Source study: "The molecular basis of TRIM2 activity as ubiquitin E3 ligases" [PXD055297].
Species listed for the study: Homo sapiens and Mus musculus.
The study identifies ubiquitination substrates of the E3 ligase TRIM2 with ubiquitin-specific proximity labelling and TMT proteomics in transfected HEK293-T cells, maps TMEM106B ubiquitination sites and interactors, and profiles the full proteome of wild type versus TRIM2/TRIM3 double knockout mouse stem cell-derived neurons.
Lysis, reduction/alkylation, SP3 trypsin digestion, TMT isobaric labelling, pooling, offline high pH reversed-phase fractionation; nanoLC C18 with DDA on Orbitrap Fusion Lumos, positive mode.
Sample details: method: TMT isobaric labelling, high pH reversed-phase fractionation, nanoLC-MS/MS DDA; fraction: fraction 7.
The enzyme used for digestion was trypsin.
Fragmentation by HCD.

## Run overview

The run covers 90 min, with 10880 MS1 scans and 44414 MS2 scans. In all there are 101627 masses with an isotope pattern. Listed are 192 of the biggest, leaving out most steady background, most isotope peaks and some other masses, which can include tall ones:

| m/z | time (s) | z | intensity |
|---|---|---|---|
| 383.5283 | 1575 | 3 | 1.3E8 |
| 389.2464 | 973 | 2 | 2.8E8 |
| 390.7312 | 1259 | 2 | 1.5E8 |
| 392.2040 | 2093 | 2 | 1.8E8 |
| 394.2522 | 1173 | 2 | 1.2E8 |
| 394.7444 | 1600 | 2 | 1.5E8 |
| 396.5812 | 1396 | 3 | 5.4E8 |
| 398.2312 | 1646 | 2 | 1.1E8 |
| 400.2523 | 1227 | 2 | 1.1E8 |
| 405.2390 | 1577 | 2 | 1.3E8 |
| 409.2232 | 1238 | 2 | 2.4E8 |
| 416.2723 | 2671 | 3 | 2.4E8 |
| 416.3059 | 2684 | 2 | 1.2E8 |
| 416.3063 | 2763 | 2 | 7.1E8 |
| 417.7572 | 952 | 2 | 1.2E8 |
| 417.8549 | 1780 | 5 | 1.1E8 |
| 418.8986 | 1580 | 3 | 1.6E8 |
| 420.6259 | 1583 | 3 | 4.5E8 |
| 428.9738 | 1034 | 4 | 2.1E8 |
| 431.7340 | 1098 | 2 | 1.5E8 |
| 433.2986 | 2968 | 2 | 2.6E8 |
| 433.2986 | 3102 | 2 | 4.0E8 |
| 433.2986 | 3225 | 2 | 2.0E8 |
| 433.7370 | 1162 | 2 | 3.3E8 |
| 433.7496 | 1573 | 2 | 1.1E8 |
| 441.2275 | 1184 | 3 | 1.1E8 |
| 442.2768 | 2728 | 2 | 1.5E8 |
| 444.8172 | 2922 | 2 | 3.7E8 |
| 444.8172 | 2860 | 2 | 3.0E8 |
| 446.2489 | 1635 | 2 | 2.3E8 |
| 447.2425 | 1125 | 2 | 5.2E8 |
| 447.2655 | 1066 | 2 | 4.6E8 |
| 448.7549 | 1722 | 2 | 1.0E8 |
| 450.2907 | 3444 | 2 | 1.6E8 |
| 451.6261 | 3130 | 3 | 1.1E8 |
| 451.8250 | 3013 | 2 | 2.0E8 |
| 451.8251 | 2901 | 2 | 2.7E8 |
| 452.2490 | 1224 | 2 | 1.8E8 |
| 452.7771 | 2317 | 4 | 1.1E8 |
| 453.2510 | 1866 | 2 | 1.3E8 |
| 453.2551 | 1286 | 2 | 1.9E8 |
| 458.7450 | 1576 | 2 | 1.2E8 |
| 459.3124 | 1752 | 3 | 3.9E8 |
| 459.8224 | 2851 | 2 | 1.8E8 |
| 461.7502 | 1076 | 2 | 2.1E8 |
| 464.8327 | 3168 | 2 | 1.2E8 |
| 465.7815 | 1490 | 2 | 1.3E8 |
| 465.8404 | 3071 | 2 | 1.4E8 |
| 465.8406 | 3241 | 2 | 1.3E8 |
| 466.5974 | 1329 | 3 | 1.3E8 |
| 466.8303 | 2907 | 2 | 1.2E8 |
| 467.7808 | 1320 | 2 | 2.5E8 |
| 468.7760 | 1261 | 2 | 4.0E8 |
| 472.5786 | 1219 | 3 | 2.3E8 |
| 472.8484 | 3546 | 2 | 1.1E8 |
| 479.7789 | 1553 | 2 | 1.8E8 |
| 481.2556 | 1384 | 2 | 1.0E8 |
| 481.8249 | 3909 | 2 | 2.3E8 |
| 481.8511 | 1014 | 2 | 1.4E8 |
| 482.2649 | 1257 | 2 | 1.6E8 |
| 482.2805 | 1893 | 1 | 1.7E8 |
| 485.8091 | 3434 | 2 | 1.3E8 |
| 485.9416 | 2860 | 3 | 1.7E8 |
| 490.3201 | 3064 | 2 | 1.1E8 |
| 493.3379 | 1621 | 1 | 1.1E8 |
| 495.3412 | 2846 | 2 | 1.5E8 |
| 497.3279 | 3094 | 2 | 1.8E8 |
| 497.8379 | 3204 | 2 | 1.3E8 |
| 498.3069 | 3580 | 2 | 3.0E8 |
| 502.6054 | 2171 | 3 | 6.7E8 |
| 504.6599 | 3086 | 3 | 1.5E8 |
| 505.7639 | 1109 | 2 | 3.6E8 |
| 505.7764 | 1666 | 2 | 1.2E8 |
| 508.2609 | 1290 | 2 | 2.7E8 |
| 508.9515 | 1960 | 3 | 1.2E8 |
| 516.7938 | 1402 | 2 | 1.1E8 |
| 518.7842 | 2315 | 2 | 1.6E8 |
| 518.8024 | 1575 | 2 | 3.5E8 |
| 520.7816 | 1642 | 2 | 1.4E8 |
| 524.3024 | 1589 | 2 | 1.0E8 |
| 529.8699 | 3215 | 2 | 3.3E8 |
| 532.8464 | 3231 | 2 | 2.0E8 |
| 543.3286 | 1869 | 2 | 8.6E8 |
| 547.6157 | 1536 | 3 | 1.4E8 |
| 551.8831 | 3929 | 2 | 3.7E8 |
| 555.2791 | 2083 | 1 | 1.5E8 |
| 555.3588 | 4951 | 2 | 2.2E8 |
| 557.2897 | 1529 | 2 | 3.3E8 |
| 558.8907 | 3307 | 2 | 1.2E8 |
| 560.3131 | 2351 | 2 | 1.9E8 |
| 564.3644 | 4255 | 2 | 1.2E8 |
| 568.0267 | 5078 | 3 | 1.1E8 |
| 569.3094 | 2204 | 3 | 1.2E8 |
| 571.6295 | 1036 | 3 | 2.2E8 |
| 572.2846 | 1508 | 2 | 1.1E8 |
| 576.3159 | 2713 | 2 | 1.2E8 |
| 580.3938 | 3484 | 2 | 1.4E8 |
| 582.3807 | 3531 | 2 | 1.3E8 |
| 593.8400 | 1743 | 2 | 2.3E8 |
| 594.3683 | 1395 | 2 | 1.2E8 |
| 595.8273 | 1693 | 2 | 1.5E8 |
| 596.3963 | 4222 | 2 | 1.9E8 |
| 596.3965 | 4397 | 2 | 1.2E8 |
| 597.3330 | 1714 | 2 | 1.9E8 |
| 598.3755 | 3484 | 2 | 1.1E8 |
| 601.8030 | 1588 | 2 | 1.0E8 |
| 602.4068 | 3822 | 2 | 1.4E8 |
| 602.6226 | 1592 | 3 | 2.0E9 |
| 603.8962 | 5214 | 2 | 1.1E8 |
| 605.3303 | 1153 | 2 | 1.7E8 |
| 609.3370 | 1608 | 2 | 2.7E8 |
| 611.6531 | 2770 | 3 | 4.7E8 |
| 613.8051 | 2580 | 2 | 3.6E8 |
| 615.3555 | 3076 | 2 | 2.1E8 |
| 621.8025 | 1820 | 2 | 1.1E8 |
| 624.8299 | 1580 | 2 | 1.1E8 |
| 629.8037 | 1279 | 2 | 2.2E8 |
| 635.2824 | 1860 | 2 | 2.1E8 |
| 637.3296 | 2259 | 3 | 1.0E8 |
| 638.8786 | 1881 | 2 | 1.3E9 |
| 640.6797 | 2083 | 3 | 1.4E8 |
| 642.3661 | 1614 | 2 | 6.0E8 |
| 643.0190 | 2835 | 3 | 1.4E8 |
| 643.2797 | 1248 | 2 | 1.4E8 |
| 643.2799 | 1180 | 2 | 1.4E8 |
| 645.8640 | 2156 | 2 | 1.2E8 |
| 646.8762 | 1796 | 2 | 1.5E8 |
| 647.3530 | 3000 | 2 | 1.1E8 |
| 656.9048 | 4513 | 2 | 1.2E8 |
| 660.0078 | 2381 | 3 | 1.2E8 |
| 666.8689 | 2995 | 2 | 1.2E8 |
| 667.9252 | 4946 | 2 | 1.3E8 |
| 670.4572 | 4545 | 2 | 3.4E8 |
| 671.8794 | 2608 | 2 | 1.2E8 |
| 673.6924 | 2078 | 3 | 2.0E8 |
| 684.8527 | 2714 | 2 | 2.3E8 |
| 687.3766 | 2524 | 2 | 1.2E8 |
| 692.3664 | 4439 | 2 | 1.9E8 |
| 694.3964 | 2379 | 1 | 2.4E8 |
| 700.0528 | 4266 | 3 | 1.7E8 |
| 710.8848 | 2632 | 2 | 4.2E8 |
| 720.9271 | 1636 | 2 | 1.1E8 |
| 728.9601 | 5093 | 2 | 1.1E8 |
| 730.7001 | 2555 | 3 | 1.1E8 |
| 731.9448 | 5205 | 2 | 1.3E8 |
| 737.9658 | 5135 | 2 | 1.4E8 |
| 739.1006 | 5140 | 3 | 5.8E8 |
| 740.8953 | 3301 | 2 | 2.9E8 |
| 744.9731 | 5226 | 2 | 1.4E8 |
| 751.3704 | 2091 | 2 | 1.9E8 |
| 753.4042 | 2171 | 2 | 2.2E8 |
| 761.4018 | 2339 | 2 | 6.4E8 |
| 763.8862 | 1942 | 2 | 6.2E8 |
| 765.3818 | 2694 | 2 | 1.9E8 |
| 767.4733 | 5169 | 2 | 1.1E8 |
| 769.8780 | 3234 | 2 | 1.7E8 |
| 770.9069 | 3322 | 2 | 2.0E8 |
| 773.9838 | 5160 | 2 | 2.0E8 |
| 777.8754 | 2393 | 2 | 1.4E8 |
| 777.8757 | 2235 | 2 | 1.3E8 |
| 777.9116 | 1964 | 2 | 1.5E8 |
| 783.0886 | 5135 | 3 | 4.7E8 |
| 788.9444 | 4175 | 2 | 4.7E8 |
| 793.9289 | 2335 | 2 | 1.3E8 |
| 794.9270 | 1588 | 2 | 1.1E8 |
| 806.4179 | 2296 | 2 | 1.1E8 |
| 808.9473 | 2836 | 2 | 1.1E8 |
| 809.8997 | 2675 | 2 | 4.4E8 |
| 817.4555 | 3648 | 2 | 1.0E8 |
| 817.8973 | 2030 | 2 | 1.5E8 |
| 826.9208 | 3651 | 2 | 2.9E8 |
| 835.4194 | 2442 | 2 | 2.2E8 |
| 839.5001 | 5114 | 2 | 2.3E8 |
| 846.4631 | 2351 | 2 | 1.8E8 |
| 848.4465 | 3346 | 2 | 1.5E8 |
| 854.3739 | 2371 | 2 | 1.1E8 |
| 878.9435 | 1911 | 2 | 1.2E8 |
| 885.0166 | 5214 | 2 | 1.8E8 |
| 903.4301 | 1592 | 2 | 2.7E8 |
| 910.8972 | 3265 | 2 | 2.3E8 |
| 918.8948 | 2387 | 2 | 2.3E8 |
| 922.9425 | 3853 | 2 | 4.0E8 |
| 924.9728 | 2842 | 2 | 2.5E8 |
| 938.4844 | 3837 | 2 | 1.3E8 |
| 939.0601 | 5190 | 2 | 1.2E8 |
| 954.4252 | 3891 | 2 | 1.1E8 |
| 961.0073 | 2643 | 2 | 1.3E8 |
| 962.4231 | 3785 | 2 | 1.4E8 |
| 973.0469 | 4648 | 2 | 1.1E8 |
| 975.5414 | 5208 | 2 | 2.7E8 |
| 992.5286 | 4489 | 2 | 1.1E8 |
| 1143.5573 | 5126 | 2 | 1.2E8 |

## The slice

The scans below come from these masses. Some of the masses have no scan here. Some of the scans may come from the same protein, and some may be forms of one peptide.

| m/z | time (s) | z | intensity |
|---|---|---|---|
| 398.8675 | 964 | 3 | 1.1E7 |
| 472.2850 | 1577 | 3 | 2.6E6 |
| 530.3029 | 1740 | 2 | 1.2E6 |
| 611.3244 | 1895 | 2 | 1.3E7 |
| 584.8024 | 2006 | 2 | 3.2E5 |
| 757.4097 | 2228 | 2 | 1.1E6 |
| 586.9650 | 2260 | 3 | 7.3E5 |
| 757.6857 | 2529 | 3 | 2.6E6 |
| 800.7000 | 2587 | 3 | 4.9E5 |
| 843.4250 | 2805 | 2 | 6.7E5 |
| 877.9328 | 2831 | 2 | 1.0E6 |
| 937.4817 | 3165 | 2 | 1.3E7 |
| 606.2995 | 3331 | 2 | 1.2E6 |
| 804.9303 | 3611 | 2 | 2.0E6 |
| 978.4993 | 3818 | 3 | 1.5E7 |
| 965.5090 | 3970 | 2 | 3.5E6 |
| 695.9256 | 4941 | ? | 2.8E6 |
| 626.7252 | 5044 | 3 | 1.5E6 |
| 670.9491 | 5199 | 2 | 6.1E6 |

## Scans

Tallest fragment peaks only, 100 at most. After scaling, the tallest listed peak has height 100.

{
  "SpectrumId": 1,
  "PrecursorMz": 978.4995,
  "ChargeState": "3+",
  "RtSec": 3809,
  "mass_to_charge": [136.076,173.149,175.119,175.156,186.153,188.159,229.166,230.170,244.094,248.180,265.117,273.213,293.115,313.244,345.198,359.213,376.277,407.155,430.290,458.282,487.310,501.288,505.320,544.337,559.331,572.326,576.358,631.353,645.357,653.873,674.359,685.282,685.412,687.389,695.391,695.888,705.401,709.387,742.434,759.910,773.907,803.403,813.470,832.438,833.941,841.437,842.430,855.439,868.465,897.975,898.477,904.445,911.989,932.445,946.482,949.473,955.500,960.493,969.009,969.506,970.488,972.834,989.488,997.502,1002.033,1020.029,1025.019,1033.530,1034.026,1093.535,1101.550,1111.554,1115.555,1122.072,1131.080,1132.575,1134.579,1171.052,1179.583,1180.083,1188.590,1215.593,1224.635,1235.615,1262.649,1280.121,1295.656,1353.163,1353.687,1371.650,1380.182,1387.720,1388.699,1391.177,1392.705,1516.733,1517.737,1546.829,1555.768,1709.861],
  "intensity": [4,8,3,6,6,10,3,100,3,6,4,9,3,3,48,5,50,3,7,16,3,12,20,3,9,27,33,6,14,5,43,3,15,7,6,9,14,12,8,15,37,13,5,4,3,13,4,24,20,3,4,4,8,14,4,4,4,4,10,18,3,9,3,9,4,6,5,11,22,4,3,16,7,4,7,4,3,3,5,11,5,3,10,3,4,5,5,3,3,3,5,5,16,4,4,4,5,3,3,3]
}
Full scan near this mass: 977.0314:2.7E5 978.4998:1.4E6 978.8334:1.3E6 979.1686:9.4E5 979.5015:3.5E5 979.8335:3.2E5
Annotated peaks:
  376.277 y1
  505.320 y2
  576.358 y3
  705.401 y4
  868.465 y5
  997.502 y6
  1111.554 y7
  1224.635 y8
  1516.733 y10
  345.198 b1
  458.282 b2
  559.331 b3
  674.359 b4
  803.403 b5
  932.445 b6
  645.357 b7^2
  709.387 b8^2
  773.907 b9^2
  1709.861 b10
  855.439 b10^2
  911.989 b11^2
  969.009 b12^2
  1033.530 b13^2
  1179.583 b15^2
  487.310 y2-H2O
  687.389 y4-H2O
  1093.535 y7-H2O
  1122.072 y14-NH3^2
  960.493 b12-NH3^2
  1025.019 b13-NH3^2
  1171.052 b15-NH3^2
  430.290 a2
  904.445 a6
  972.834 precursor-NH3^3
  244.094 int(NE)
  265.117 int(EY-CO)
  293.115 int(EY)
  407.155 int(NEY)
  136.076 Imm-Y
  230.170 intact tag
  969.506 b12^2+i
  1034.026 b13^2+i
  1180.083 b15^2+i
  1517.737 y10+i
Putative IDs: {"(tmt)-DLTDEEK(tmt)QEYLNEYEAEK(tmt)": "firm, 99%"}
Source protein: SWI/SNF-related matrix-associated actin-dependent regulator of chromatin subfamily E member 1 (Smarce1, O54941)

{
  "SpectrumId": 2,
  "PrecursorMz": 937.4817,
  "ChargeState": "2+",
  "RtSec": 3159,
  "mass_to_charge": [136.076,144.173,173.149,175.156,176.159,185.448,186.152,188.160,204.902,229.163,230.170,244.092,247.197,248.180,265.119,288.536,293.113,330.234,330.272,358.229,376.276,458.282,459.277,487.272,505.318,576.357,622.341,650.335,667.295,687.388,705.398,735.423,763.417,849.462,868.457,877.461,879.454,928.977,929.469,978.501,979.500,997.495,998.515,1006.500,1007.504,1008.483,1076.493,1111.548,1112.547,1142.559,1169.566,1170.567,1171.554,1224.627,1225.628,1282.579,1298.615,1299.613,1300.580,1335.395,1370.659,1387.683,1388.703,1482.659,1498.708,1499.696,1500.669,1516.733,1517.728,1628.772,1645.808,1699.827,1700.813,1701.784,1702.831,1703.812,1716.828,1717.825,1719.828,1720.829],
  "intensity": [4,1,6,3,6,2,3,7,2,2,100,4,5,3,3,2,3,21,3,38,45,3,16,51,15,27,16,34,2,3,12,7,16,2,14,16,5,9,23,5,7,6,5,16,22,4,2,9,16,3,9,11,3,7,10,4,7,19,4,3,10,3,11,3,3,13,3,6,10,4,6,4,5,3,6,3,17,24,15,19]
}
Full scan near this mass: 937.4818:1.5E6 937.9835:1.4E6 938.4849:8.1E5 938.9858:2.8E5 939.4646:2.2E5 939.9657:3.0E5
Relative to scan 1, this peptide measures about 1059.53 Da lighter. The peaks in common include scan 1's y2, y3, y4, y5, y6, y7, y8 and y10. Shifted by that mass: scan 1's b10 to 650.335 (b3 here).
Annotated peaks:
  376.276 y1
  505.318 y2
  576.357 y3
  705.398 y4
  868.457 y5
  997.495 y6
  1111.548 y7
  1224.627 y8
  1387.683 y9
  1516.733 y10
  358.229 b1
  487.272 b2
  650.335 b3
  763.417 b4
  877.461 b5
  1006.500 b6
  1169.566 b7
  1298.615 b8
  1498.708 b10
  687.388 y4-H2O
  979.500 y6-H2O
  1370.659 y9-NH3
  1499.696 y10-NH3
  330.234 a1
  459.277 a2
  622.341 a3
  735.423 a4
  849.462 a5
  928.977 precursor-NH3^2
  244.092 int(NE)
  265.119 int(EY-CO)
  293.113 int(EY)
  136.076 Imm-Y
  230.170 intact tag
  1170.567 b7+i
  1225.628 y8+i
  1517.728 y10+i
Putative IDs: {"(tmt)-QEYLNEYEAEK(tmt)": "firm, 99%"}
Source protein: SWI/SNF-related matrix-associated actin-dependent regulator of chromatin subfamily E member 1 (Smarce1, O54941)

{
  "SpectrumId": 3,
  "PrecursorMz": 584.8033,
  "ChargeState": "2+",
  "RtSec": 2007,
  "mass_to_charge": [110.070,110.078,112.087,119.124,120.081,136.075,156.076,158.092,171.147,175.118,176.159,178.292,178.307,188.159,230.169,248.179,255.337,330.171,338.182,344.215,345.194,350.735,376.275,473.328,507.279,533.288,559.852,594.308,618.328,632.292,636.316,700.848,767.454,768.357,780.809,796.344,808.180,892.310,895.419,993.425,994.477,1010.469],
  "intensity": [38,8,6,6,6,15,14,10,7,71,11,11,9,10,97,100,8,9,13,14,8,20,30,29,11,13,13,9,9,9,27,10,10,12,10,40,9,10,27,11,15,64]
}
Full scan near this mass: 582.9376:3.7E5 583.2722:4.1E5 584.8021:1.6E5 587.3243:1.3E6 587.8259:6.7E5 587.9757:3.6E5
Annotated peaks:
  175.118 y1
  533.288 y4
  344.215 b1
  507.279 b2
  636.316 b3
  796.344 b4
  895.419 b5
  994.477 b6
  158.092 y1-NH3
  768.357 a4
  112.087 Imm-R-NH3
  136.075 Imm-Y
  230.169 intact tag
Putative IDs: {"(tmt)-NYEC(cam)VVR": "firm, 98%"}
Source protein: Plexin-A3 (Plxna3, P70208)

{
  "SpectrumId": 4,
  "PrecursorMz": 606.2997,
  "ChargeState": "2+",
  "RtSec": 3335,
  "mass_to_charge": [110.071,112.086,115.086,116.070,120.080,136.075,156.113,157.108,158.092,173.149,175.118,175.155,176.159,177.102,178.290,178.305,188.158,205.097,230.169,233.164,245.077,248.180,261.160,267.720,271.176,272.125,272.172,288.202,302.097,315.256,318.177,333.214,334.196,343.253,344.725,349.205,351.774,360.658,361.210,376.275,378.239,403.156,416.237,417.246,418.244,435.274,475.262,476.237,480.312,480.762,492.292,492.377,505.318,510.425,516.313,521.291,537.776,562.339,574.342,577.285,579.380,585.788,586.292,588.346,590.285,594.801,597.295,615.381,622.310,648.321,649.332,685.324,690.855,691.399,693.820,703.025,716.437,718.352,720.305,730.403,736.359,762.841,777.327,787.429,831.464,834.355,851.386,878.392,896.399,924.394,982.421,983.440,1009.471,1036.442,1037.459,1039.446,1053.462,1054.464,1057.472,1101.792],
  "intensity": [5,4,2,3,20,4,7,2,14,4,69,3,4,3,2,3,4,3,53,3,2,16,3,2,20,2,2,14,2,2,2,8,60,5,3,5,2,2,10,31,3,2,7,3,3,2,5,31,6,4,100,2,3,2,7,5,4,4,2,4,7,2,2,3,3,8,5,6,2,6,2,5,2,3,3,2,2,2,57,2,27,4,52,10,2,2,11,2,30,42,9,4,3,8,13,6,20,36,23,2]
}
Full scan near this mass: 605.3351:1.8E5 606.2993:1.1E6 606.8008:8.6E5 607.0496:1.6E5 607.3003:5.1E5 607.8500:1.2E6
Annotated peaks:
  175.118 y1
  288.202 y2
  435.274 y3
  492.292 y4
  736.359 y6
  851.386 y7
  361.210 b1
  476.237 b2
  720.305 b4
  777.327 b5
  924.394 b6
  157.108 y1-H2O
  158.092 y1-NH3
  271.176 y2-NH3
  418.244 y3-NH3
  475.262 y4-NH3
  718.352 y6-H2O
  834.355 y7-NH3
  333.214 a1
  577.285 a3
  896.399 a6
  597.295 precursor-H2O^2
  177.102 int(GF-CO)
  205.097 int(GF)
  233.164 int(FL-CO)
  245.077 int(DE)
  261.160 int(FL)
  302.097 int(EDG)
  112.086 Imm-R-NH3
  120.080 Imm-F
  230.169 intact tag
Putative IDs: {"(tmt)-MDEDGFLR": "firm, 99%"}
Source protein: Teneurin-1 (Tenm1, Q9WTS4) (or a close relative)

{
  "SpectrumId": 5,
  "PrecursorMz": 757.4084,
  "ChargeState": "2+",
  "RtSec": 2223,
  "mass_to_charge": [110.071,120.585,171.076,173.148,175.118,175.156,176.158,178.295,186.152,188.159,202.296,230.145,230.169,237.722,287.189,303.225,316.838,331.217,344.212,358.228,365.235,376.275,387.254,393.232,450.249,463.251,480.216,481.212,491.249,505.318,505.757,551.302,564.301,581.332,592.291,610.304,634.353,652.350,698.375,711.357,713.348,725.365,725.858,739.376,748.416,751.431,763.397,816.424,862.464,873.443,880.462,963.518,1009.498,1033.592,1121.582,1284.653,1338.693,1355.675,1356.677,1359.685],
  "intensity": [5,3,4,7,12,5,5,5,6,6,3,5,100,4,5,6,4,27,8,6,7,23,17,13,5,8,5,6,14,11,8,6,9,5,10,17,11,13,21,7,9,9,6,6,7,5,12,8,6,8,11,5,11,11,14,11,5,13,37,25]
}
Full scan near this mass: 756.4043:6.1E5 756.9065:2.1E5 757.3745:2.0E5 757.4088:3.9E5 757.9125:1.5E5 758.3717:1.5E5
Annotated peaks:
  376.275 y1
  505.318 y2
  634.353 y3
  763.397 y4
  862.464 y5
  963.518 y6
  1121.582 y8
  393.232 b1
  450.249 b2
  551.302 b3
  652.350 b4
  880.462 b6
  1009.498 b7
  365.235 a1
  748.416 precursor-H2O^2
  230.169 intact tag
Putative IDs: {"(tmt)-YGTTVEEEK(tmt)": "good, 95%", "(tmt)-YGTTLDEEK(tmt)": "speculative, 5%"}
Source protein: Teneurin-1 (Tenm1, Q9WTS4)

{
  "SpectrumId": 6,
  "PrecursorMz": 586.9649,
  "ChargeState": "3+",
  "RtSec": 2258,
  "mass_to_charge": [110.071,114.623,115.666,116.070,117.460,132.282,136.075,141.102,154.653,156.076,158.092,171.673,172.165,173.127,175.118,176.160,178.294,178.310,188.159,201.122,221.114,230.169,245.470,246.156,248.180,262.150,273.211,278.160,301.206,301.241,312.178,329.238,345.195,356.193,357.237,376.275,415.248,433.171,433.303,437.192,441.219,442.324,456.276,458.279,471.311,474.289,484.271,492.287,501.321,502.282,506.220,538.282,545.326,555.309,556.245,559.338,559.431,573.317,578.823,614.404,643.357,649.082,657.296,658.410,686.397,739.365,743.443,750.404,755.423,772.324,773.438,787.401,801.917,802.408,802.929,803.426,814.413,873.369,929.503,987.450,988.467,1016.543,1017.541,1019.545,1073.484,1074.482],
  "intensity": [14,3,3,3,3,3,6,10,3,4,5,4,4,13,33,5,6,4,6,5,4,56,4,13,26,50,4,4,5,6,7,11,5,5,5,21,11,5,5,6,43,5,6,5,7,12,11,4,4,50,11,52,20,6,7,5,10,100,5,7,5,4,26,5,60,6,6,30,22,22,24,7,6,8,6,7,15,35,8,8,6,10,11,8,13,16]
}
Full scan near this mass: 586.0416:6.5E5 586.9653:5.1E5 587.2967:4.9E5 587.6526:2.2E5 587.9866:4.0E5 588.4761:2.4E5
Annotated peaks:
  175.118 y1
  441.219 y3
  221.114 y3^2
  556.245 y4
  657.296 y5
  772.324 y6
  873.369 y7
  437.192 y7^2
  1073.484 y9
  301.206 b1
  415.248 b2
  502.282 b3
  573.317 b4
  686.397 b5
  773.438 b6
  158.092 y1-NH3
  484.271 b3-H2O
  555.309 b4-H2O
  755.423 b6-H2O
  273.211 a1
  474.289 a3
  545.326 a4
  658.410 a5
  173.127 int(LS-CO)
  201.122 int(LS)
  110.071 Imm-H
  230.169 intact tag
  1074.482 y9+i
Putative IDs: {"(tmt)-ANSALSLTDTDHER": "firm, 99%"}
Source protein: Teneurin-1 (Tenm1, Q9WTS4)

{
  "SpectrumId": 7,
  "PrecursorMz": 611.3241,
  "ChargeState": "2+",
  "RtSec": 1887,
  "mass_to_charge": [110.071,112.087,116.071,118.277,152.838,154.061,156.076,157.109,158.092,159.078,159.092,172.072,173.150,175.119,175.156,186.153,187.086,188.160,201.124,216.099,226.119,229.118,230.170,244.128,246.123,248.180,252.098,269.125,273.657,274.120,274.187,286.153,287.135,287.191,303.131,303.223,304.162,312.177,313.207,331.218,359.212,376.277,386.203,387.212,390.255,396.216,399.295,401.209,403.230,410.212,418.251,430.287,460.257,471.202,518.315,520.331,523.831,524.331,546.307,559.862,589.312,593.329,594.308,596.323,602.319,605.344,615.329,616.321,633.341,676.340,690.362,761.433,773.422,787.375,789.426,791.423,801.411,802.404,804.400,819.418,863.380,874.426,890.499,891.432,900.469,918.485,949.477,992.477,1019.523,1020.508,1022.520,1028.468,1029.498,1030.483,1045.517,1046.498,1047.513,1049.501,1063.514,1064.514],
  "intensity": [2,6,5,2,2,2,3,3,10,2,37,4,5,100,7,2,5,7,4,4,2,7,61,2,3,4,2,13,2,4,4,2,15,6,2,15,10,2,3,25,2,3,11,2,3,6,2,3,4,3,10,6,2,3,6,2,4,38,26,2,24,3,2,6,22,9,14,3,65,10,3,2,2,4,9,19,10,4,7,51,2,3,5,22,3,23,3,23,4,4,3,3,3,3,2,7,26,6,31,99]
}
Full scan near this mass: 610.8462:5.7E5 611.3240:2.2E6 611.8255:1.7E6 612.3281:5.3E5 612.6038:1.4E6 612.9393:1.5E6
Annotated peaks:
  175.119 y1
  304.162 y2
  403.230 y3
  589.312 y4
  676.340 y5
  804.400 y6
  891.432 y7
  331.218 b1
  418.251 b2
  546.307 b3
  633.341 b4
  819.418 b5
  918.485 b6
  157.109 y1-H2O
  158.092 y1-NH3
  286.153 y2-H2O
  287.135 y2-NH3
  386.203 y3-NH3
  787.375 y6-NH3
  615.329 b4-H2O
  616.321 b4-NH3
  801.411 b5-H2O
  900.469 b6-H2O
  303.223 a1
  390.255 a2
  518.315 a3
  605.344 a4
  791.423 a5
  890.499 a6
  602.319 precursor-H2O^2
  201.124 int(VE-CO)
  216.099 int(SQ)
  229.118 int(VE)
  246.123 int(SW-CO)
  274.120 int(SW)
  303.131 int(SQS)
  112.087 Imm-R-NH3
  159.092 Imm-W
  230.170 intact tag
Putative IDs: {"(tmt)-TSQSWVER": "firm, 99%"}
Source protein: Ran-binding protein 3 (Ranbp3, Q9CT10)

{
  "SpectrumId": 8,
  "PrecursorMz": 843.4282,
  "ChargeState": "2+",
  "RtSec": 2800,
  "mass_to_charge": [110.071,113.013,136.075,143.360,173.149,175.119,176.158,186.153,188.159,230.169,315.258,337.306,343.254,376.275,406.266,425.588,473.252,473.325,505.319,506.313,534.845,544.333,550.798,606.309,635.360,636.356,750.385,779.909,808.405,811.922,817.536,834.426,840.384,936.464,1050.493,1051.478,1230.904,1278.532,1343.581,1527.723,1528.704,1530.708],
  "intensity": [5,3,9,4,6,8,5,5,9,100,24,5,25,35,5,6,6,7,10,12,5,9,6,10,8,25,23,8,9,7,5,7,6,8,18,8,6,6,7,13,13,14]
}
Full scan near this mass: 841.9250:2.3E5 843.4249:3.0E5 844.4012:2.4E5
Annotated peaks:
  376.275 y1
  505.319 y2
  636.356 y3
  808.405 y5
  936.464 y6
  1051.478 y7
  1343.581 y9
  343.254 b1
  506.313 b2
  635.360 b3
  750.385 b4
  1050.493 b7
  315.258 a1
  834.426 precursor-H2O^2
  136.075 Imm-Y
  230.169 intact tag
Putative IDs: {"(tmt)-IYEDQGDMEK(tmt)": "firm, 99%"}
Source protein: General transcription factor IIIC, polypeptide 3 (Gtf3c3, Q3TMP1)

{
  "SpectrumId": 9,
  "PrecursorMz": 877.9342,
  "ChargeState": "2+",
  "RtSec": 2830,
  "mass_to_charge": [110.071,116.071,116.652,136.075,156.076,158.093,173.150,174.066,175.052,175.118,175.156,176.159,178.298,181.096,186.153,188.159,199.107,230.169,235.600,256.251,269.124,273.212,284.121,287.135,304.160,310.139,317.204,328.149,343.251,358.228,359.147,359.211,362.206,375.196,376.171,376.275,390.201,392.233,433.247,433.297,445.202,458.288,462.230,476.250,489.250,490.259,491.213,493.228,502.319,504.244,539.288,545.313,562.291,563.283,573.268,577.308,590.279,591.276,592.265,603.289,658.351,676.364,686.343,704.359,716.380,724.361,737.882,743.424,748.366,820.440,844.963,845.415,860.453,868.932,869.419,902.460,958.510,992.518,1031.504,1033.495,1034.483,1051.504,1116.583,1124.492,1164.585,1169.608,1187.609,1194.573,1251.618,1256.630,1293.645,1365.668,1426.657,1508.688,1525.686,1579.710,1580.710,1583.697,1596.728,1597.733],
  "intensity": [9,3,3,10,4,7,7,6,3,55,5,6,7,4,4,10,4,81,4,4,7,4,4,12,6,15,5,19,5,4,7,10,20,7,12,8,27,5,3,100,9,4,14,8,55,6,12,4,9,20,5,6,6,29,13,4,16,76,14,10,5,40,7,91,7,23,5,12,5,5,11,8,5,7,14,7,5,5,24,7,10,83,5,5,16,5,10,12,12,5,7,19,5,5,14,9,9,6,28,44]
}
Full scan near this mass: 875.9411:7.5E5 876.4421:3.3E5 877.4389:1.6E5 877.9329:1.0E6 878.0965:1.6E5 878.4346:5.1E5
Annotated peaks:
  175.118 y1
  304.160 y2
  375.196 y3
  462.230 y4
  724.361 y6
  1051.504 y9
  1164.585 y10
  1251.618 y11
  1365.668 y12
  390.201 b1
  504.244 b2
  591.276 b3
  704.359 b4
  902.460 b6
  1031.504 b7
  1194.573 b8
  1293.645 b9
  158.093 y1-NH3
  287.135 y2-NH3
  445.202 y4-NH3
  1033.495 y9-H2O
  1034.483 y9-NH3
  573.268 b3-H2O
  686.343 b4-H2O
  362.206 a1
  476.250 a2
  563.283 a3
  676.364 a4
  868.932 precursor-H2O^2
  869.419 precursor-NH3^2
  181.096 int(PT-H2O)
  199.107 int(PT)
  310.139 int(PTE-H2O)
  328.149 int(PTE)
  491.213 int(PTEY)
  493.228 int(TEYV)
  590.279 int(PTEYV)
  136.075 Imm-Y
  230.169 intact tag
Putative IDs: {"(tmt)-C(cam)NSIPTEYVSAER": "firm, 99%"}
Source protein: Plexin-A3 (Plxna3, P70208)

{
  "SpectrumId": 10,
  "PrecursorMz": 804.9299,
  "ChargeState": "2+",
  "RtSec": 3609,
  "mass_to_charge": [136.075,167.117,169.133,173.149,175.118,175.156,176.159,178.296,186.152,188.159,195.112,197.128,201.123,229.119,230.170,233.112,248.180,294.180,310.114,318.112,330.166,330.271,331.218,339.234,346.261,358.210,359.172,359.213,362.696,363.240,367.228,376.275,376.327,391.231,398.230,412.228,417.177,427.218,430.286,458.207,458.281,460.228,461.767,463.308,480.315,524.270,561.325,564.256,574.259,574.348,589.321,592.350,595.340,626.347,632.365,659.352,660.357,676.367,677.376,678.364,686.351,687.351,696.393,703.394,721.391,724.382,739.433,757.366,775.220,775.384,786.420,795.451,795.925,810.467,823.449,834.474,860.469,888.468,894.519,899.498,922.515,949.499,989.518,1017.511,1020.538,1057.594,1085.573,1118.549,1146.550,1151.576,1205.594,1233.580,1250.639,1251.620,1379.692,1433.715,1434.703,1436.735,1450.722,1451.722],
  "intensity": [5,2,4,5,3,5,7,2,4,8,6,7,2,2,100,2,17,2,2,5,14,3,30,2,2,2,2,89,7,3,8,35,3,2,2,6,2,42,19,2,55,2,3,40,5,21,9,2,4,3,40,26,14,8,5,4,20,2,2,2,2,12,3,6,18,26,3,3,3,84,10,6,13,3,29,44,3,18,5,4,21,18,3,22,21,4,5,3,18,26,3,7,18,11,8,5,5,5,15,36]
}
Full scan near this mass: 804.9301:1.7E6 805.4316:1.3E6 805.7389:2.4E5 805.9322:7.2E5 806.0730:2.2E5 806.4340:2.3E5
Annotated peaks:
  376.275 y1
  463.308 y2
  592.350 y3
  721.391 y4
  834.474 y5
  949.499 y6
  1020.538 y7
  1151.576 y8
  1250.639 y9
  359.213 b1
  458.281 b2
  589.321 b3
  660.357 b4
  775.384 b5
  888.468 b6
  1017.511 b7
  1146.550 b8
  1233.580 b9
  757.366 b5-H2O
  331.218 a1
  430.286 a2
  561.325 a3
  632.365 a4
  860.469 a6
  989.518 a7
  1205.594 a9
  795.925 precursor-H2O^2
  201.123 int(DL-CO)
  229.119 int(DL)
  318.112 int(MAD)
  417.177 int(VMAD)
  230.170 intact tag
Putative IDs: {"(tmt)-EVMADLEESK(tmt)": "firm, 99%"}
Source protein: AMP deaminase 2 (Ampd2, Q9DBT5)

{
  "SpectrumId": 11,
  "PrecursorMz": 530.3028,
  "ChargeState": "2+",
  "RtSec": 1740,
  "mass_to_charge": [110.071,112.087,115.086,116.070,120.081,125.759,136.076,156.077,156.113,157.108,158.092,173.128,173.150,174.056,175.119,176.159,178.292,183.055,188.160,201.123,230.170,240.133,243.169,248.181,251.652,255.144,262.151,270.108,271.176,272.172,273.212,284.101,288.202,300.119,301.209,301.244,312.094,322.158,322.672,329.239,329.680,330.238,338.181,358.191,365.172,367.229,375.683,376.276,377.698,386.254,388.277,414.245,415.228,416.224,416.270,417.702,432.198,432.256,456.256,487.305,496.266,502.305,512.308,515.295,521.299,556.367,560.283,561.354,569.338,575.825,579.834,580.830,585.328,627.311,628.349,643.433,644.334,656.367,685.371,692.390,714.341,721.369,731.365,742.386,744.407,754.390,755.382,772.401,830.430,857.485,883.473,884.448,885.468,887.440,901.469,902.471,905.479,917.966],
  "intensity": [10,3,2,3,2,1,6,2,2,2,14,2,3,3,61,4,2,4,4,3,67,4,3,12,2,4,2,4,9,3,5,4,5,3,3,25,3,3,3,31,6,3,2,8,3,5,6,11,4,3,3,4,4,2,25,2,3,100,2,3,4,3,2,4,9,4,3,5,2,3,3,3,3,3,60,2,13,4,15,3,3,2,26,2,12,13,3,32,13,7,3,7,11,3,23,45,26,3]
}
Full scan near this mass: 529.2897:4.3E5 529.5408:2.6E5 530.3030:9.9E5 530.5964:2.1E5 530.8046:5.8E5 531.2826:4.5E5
Annotated peaks:
  175.119 y1
  288.202 y2
  432.256 y4
  644.334 y6
  322.672 y6^2
  731.365 y7
  329.239 b1
  416.270 b2
  628.349 b4
  685.371 b5
  772.401 b6
  157.108 y1-H2O
  158.092 y1-NH3
  271.176 y2-NH3
  414.245 y4-H2O
  415.228 y4-NH3
  627.311 y6-NH3
  714.341 y7-NH3
  754.390 b6-H2O
  301.244 a1
  388.277 a2
  744.407 a6
  521.299 precursor-H2O^2
  173.128 int(SL-CO)
  201.123 int(SL)
  270.108 int(PDG)
  300.119 int(SPD)
  112.087 Imm-R-NH3
  230.170 intact tag
Putative IDs: {"(tmt)-VSPDGSLR": "good, 95%"}
Source protein: Teneurin-1 (Tenm1, Q9WTS4)

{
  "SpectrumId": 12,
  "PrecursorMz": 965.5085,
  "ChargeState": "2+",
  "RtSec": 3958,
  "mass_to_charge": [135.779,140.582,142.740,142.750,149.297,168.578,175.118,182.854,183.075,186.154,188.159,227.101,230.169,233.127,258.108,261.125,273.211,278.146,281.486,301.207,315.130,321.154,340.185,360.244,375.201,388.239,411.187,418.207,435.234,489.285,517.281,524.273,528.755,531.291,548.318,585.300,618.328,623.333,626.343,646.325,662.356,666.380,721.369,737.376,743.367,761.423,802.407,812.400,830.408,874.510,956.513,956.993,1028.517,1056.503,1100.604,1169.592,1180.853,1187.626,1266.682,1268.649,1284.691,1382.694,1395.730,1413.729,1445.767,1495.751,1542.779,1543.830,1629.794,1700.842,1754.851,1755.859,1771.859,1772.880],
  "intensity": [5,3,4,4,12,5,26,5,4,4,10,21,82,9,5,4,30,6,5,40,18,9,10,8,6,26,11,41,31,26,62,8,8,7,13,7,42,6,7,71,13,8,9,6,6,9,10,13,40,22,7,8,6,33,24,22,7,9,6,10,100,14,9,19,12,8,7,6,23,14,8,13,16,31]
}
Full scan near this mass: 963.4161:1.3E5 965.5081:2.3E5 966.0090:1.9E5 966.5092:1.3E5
Annotated peaks:
  175.118 y1
  435.234 y3
  548.318 y4
  662.356 y5
  761.423 y6
  874.510 y7
  1100.604 y9
  1187.626 y10
  1284.691 y11
  1413.729 y12
  1542.779 y13
  1629.794 y14
  301.207 b1
  388.239 b2
  517.281 b3
  646.325 b4
  743.367 b5
  830.408 b6
  1056.503 b8
  1169.592 b9
  1268.649 b10
  1382.694 b11
  321.154 y2-NH3
  418.207 y3-NH3
  531.291 y4-NH3
  1266.682 y11-H2O
  1395.730 y12-H2O
  812.400 b6-H2O
  273.211 a1
  360.244 a2
  489.285 a3
  618.328 a4
  802.407 a6
  956.513 precursor-H2O^2
  956.993 precursor-NH3^2
  227.101 int(EP)
  233.127 int(PY-CO)
  261.125 int(PY)
  340.185 int(PEL)
  411.187 int(EPSP)
  524.273 int(PSPEL)
  623.333 int(PSPELV)
  666.380 int(PELVNL)
  230.169 intact tag
Putative IDs: {"(tmt)-ASEEPSPELVNLPYR": "firm, 99%"}
Source protein: Chromatin assembly factor 1 subunit B (Chaf1b, Q9D0N7)

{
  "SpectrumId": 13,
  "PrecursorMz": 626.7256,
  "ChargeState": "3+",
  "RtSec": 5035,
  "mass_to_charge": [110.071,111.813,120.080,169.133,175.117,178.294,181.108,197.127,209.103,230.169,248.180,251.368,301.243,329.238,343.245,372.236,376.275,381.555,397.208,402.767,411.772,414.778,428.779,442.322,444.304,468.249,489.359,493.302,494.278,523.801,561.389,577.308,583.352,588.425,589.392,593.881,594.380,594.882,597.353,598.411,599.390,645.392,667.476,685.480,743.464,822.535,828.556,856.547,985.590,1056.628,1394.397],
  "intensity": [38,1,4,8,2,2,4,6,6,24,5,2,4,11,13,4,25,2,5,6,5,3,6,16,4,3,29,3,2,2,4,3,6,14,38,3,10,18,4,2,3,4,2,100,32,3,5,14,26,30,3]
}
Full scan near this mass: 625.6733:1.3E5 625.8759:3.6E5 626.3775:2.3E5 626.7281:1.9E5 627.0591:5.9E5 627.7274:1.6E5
Annotated peaks:
  376.275 y1
  489.359 y2
  588.425 y3
  685.480 y4
  343.245 y4^2
  822.535 y5
  411.772 y5^2
  645.392 y10^2
  329.238 b1
  442.322 b2
  589.392 b3
  743.464 b5
  856.547 b6
  985.590 b7
  1056.628 b8
  597.353 b9^2
  301.243 a1
  561.389 a3
  828.556 a6
  169.133 int(PV-CO)
  181.108 int(AH-CO)
  197.127 int(PV)
  209.103 int(AH)
  397.208 int(PGIE)
  110.071 Imm-H
  120.080 Imm-F
  230.169 intact tag
Putative IDs: {"(tmt)-VLFPGIEAHPVLK(tmt)": "firm, 99%"}
Source protein: Plexin-A3 (Plxna3, P70208)

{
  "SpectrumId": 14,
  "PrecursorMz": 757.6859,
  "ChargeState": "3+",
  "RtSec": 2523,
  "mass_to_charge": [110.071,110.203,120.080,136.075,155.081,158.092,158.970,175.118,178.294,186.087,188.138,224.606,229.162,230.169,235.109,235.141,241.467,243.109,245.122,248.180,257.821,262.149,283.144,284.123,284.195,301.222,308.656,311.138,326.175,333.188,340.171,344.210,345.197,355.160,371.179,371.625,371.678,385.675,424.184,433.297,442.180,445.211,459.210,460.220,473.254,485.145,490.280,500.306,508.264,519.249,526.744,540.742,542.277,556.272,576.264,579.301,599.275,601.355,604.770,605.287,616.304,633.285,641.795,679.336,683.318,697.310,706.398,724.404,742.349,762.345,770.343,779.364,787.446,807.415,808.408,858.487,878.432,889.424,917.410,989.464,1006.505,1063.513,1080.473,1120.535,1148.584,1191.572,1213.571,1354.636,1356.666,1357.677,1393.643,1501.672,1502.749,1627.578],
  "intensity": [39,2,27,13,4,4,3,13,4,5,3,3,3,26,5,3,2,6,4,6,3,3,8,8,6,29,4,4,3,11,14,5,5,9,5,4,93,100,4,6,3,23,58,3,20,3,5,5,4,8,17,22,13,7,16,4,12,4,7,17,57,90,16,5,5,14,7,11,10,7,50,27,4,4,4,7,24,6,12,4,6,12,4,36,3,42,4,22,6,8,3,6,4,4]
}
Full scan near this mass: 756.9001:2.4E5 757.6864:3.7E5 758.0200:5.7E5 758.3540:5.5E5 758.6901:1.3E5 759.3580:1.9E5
Annotated peaks:
  175.118 y1
  262.149 y2
  333.188 y3
  519.249 y5
  616.304 y6
  308.656 y6^2
  779.364 y7
  878.432 y8
  1063.513 y10
  1120.535 y11
  1191.572 y12
  1354.636 y13
  344.210 b1
  473.254 b2
  633.285 b3
  770.343 b4
  385.675 b4^2
  917.410 b5
  459.210 b5^2
  1080.473 b6
  540.742 b6^2
  576.264 b7^2
  604.770 b8^2
  697.310 b10^2
  158.092 y1-NH3
  245.122 y2-NH3
  599.275 y6-NH3
  762.345 y7-NH3
  989.464 y9-NH3
  742.349 y14-H2O^2
  605.287 a3
  155.081 int(PG)
  186.087 int(GQ)
  235.109 int(YA)
  243.109 int(GGQ)
  283.144 int(FY-CO)
  284.123 int(PGE)
  311.138 int(FY)
  355.160 int(PGEA)
  110.071 Imm-H
  120.080 Imm-F
  136.075 Imm-Y
  230.169 intact tag
Putative IDs: {"(tmt)-NEC(cam)HFYAGGQVYPGEASR": "firm, 99%"}
Source protein: Peroxiredoxin-4 (Prdx4, O08807)

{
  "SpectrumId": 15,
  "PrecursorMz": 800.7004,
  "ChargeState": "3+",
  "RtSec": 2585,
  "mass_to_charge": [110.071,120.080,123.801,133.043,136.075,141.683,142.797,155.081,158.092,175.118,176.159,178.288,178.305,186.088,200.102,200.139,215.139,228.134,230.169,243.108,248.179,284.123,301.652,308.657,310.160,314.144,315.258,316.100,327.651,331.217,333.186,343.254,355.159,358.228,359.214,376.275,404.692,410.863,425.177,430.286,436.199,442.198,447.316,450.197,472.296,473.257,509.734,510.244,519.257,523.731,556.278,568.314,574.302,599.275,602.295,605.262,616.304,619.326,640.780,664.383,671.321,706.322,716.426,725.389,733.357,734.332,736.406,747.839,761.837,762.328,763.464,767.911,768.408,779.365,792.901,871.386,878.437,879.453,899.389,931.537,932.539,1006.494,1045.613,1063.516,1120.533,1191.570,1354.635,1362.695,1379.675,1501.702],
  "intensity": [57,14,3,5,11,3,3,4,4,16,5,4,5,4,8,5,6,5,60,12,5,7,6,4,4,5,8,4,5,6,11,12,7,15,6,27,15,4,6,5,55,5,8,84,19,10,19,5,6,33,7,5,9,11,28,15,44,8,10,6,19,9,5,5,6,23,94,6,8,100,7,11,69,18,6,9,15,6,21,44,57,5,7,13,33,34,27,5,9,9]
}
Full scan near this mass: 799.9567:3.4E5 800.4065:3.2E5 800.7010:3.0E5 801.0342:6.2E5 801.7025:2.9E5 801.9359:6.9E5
Compared with scan 14, the neutral mass is about 129.04 Da heavier. The peaks in common include scan 14's y6, y6^2, y7, y8, y10, y11, y12 and y13. Shifted by that mass, divided by the ion's charge: scan 14's b1 to 473.257 (b2 here), b2 to 602.295 (b3 here), b3 to 762.328 (b4 here), b4 to 899.389 (b5 here), b4^2 to 450.197 (b5^2 here).
Annotated peaks:
  175.118 y1
  333.186 y3
  519.257 y5
  616.304 y6
  308.657 y6^2
  779.365 y7
  878.437 y8
  1006.494 y9
  1063.516 y10
  1120.533 y11
  1191.570 y12
  1354.635 y13
  1501.702 y14
  359.214 b1
  473.257 b2
  602.295 b3
  762.328 b4
  899.389 b5
  450.197 b5^2
  523.731 b6^2
  605.262 b7^2
  640.780 b8^2
  761.837 b11^2
  158.092 y1-NH3
  599.275 y6-NH3
  331.217 a1
  574.302 a3
  734.332 a4
  871.386 a5
  155.081 int(PG)
  186.088 int(GQ)
  200.139 int(QV-CO)
  228.134 int(QV)
  243.108 int(GGQ)
  284.123 int(PGE)
  314.144 int(AGGQ)
  355.159 int(PGEA)
  110.071 Imm-H
  120.080 Imm-F
  133.043 Imm-C(cam)
  136.075 Imm-Y
  230.169 intact tag
Putative IDs: {"(tmt)-ENEC(cam)HFYAGGQVYPGEASR": "firm, 99%"}
Source protein: Peroxiredoxin-4 (Prdx4, O08807)

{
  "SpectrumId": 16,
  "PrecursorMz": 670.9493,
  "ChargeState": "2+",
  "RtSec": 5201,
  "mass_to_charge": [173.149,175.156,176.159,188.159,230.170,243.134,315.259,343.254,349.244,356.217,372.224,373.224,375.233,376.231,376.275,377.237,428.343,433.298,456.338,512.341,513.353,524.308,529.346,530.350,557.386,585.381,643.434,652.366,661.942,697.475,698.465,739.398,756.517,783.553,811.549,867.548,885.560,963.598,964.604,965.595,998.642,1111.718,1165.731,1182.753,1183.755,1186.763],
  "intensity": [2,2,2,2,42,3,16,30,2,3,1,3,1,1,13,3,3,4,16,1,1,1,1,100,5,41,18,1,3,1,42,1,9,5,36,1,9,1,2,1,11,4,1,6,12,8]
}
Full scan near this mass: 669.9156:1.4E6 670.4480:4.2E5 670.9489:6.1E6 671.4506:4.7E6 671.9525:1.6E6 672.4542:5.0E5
Annotated peaks:
  376.275 y1
  433.298 y2
  530.350 y3
  643.434 y4
  756.517 y5
  885.560 y6
  998.642 y7
  343.254 b1
  456.338 b2
  585.381 b3
  698.465 b4
  811.549 b5
  512.341 y3-H2O
  867.548 y6-H2O
  315.259 a1
  428.343 a2
  557.386 a3
  783.553 a5
  661.942 precursor-H2O^2
  243.134 int(LE)
  356.217 int(LEL)
  230.170 intact tag
Putative IDs: {"(tmt)-LLELLPGK(tmt)": "firm, 99%"}
Source protein: Cleavage and polyadenylation specificity factor subunit 7 (Cpsf7, Q8BTV2)

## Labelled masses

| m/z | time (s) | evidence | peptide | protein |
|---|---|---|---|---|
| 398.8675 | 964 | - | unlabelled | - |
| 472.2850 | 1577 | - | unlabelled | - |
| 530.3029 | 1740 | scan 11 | (tmt)-VSPDGSLR | Tenm1 |
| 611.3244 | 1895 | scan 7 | (tmt)-TSQSWVER | Ranbp3 |
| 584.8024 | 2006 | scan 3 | (tmt)-NYEC(cam)VVR | Plxna3 |
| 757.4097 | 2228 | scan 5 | (tmt)-YGTTVEEEK(tmt) | Tenm1 |
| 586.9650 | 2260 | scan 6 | (tmt)-ANSALSLTDTDHER | Tenm1 |
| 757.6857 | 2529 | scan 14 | (tmt)-NEC(cam)HFYAGGQVYPGEASR | Prdx4 |
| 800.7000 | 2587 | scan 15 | (tmt)-ENEC(cam)HFYAGGQVYPGEASR | Prdx4 |
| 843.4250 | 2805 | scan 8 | (tmt)-IYEDQGDMEK(tmt) | Gtf3c3 |
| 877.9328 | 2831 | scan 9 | (tmt)-C(cam)NSIPTEYVSAER | Plxna3 |
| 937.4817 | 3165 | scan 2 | (tmt)-QEYLNEYEAEK(tmt) | Smarce1 |
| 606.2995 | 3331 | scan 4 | (tmt)-MDEDGFLR | Tenm1 (or a close relative) |
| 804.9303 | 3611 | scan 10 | (tmt)-EVMADLEESK(tmt) | Ampd2 |
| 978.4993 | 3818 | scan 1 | (tmt)-DLTDEEK(tmt)QEYLNEYEAEK(tmt) | Smarce1 |
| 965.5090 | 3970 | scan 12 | (tmt)-ASEEPSPELVNLPYR | Chaf1b |
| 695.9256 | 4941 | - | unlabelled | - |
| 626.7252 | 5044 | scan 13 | (tmt)-VLFPGIEAHPVLK(tmt) | Plxna3 |
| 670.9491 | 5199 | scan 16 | (tmt)-LLELLPGK(tmt) | Cpsf7 |

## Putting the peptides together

- Scans 1 and 2: 2 peptides of SWI/SNF-related matrix-associated actin-dependent regulator of chromatin subfamily E member 1 (Smarce1, O54941). These scans cover residues 106-123 of its 411 residues.
- Scans 3, 9 and 13: 3 peptides of Plexin-A3 (Plxna3, P70208). These scans cover residues 719-725, 882-894 and 1307-1319 of its 1872 residues.
- Scans 4, 5, 6 and 11: 4 peptides of Teneurin-1 (Tenm1, Q9WTS4). These scans cover residues 140-153, 1726-1733, 2218-2225 and 2641-2649 of its 2731 residues. 1 of the peptides could also come from a close relative.
- Scans 14 and 15: 2 peptides of Peroxiredoxin-4 (Prdx4, O08807). These scans cover residues 51-69 of its 274 residues.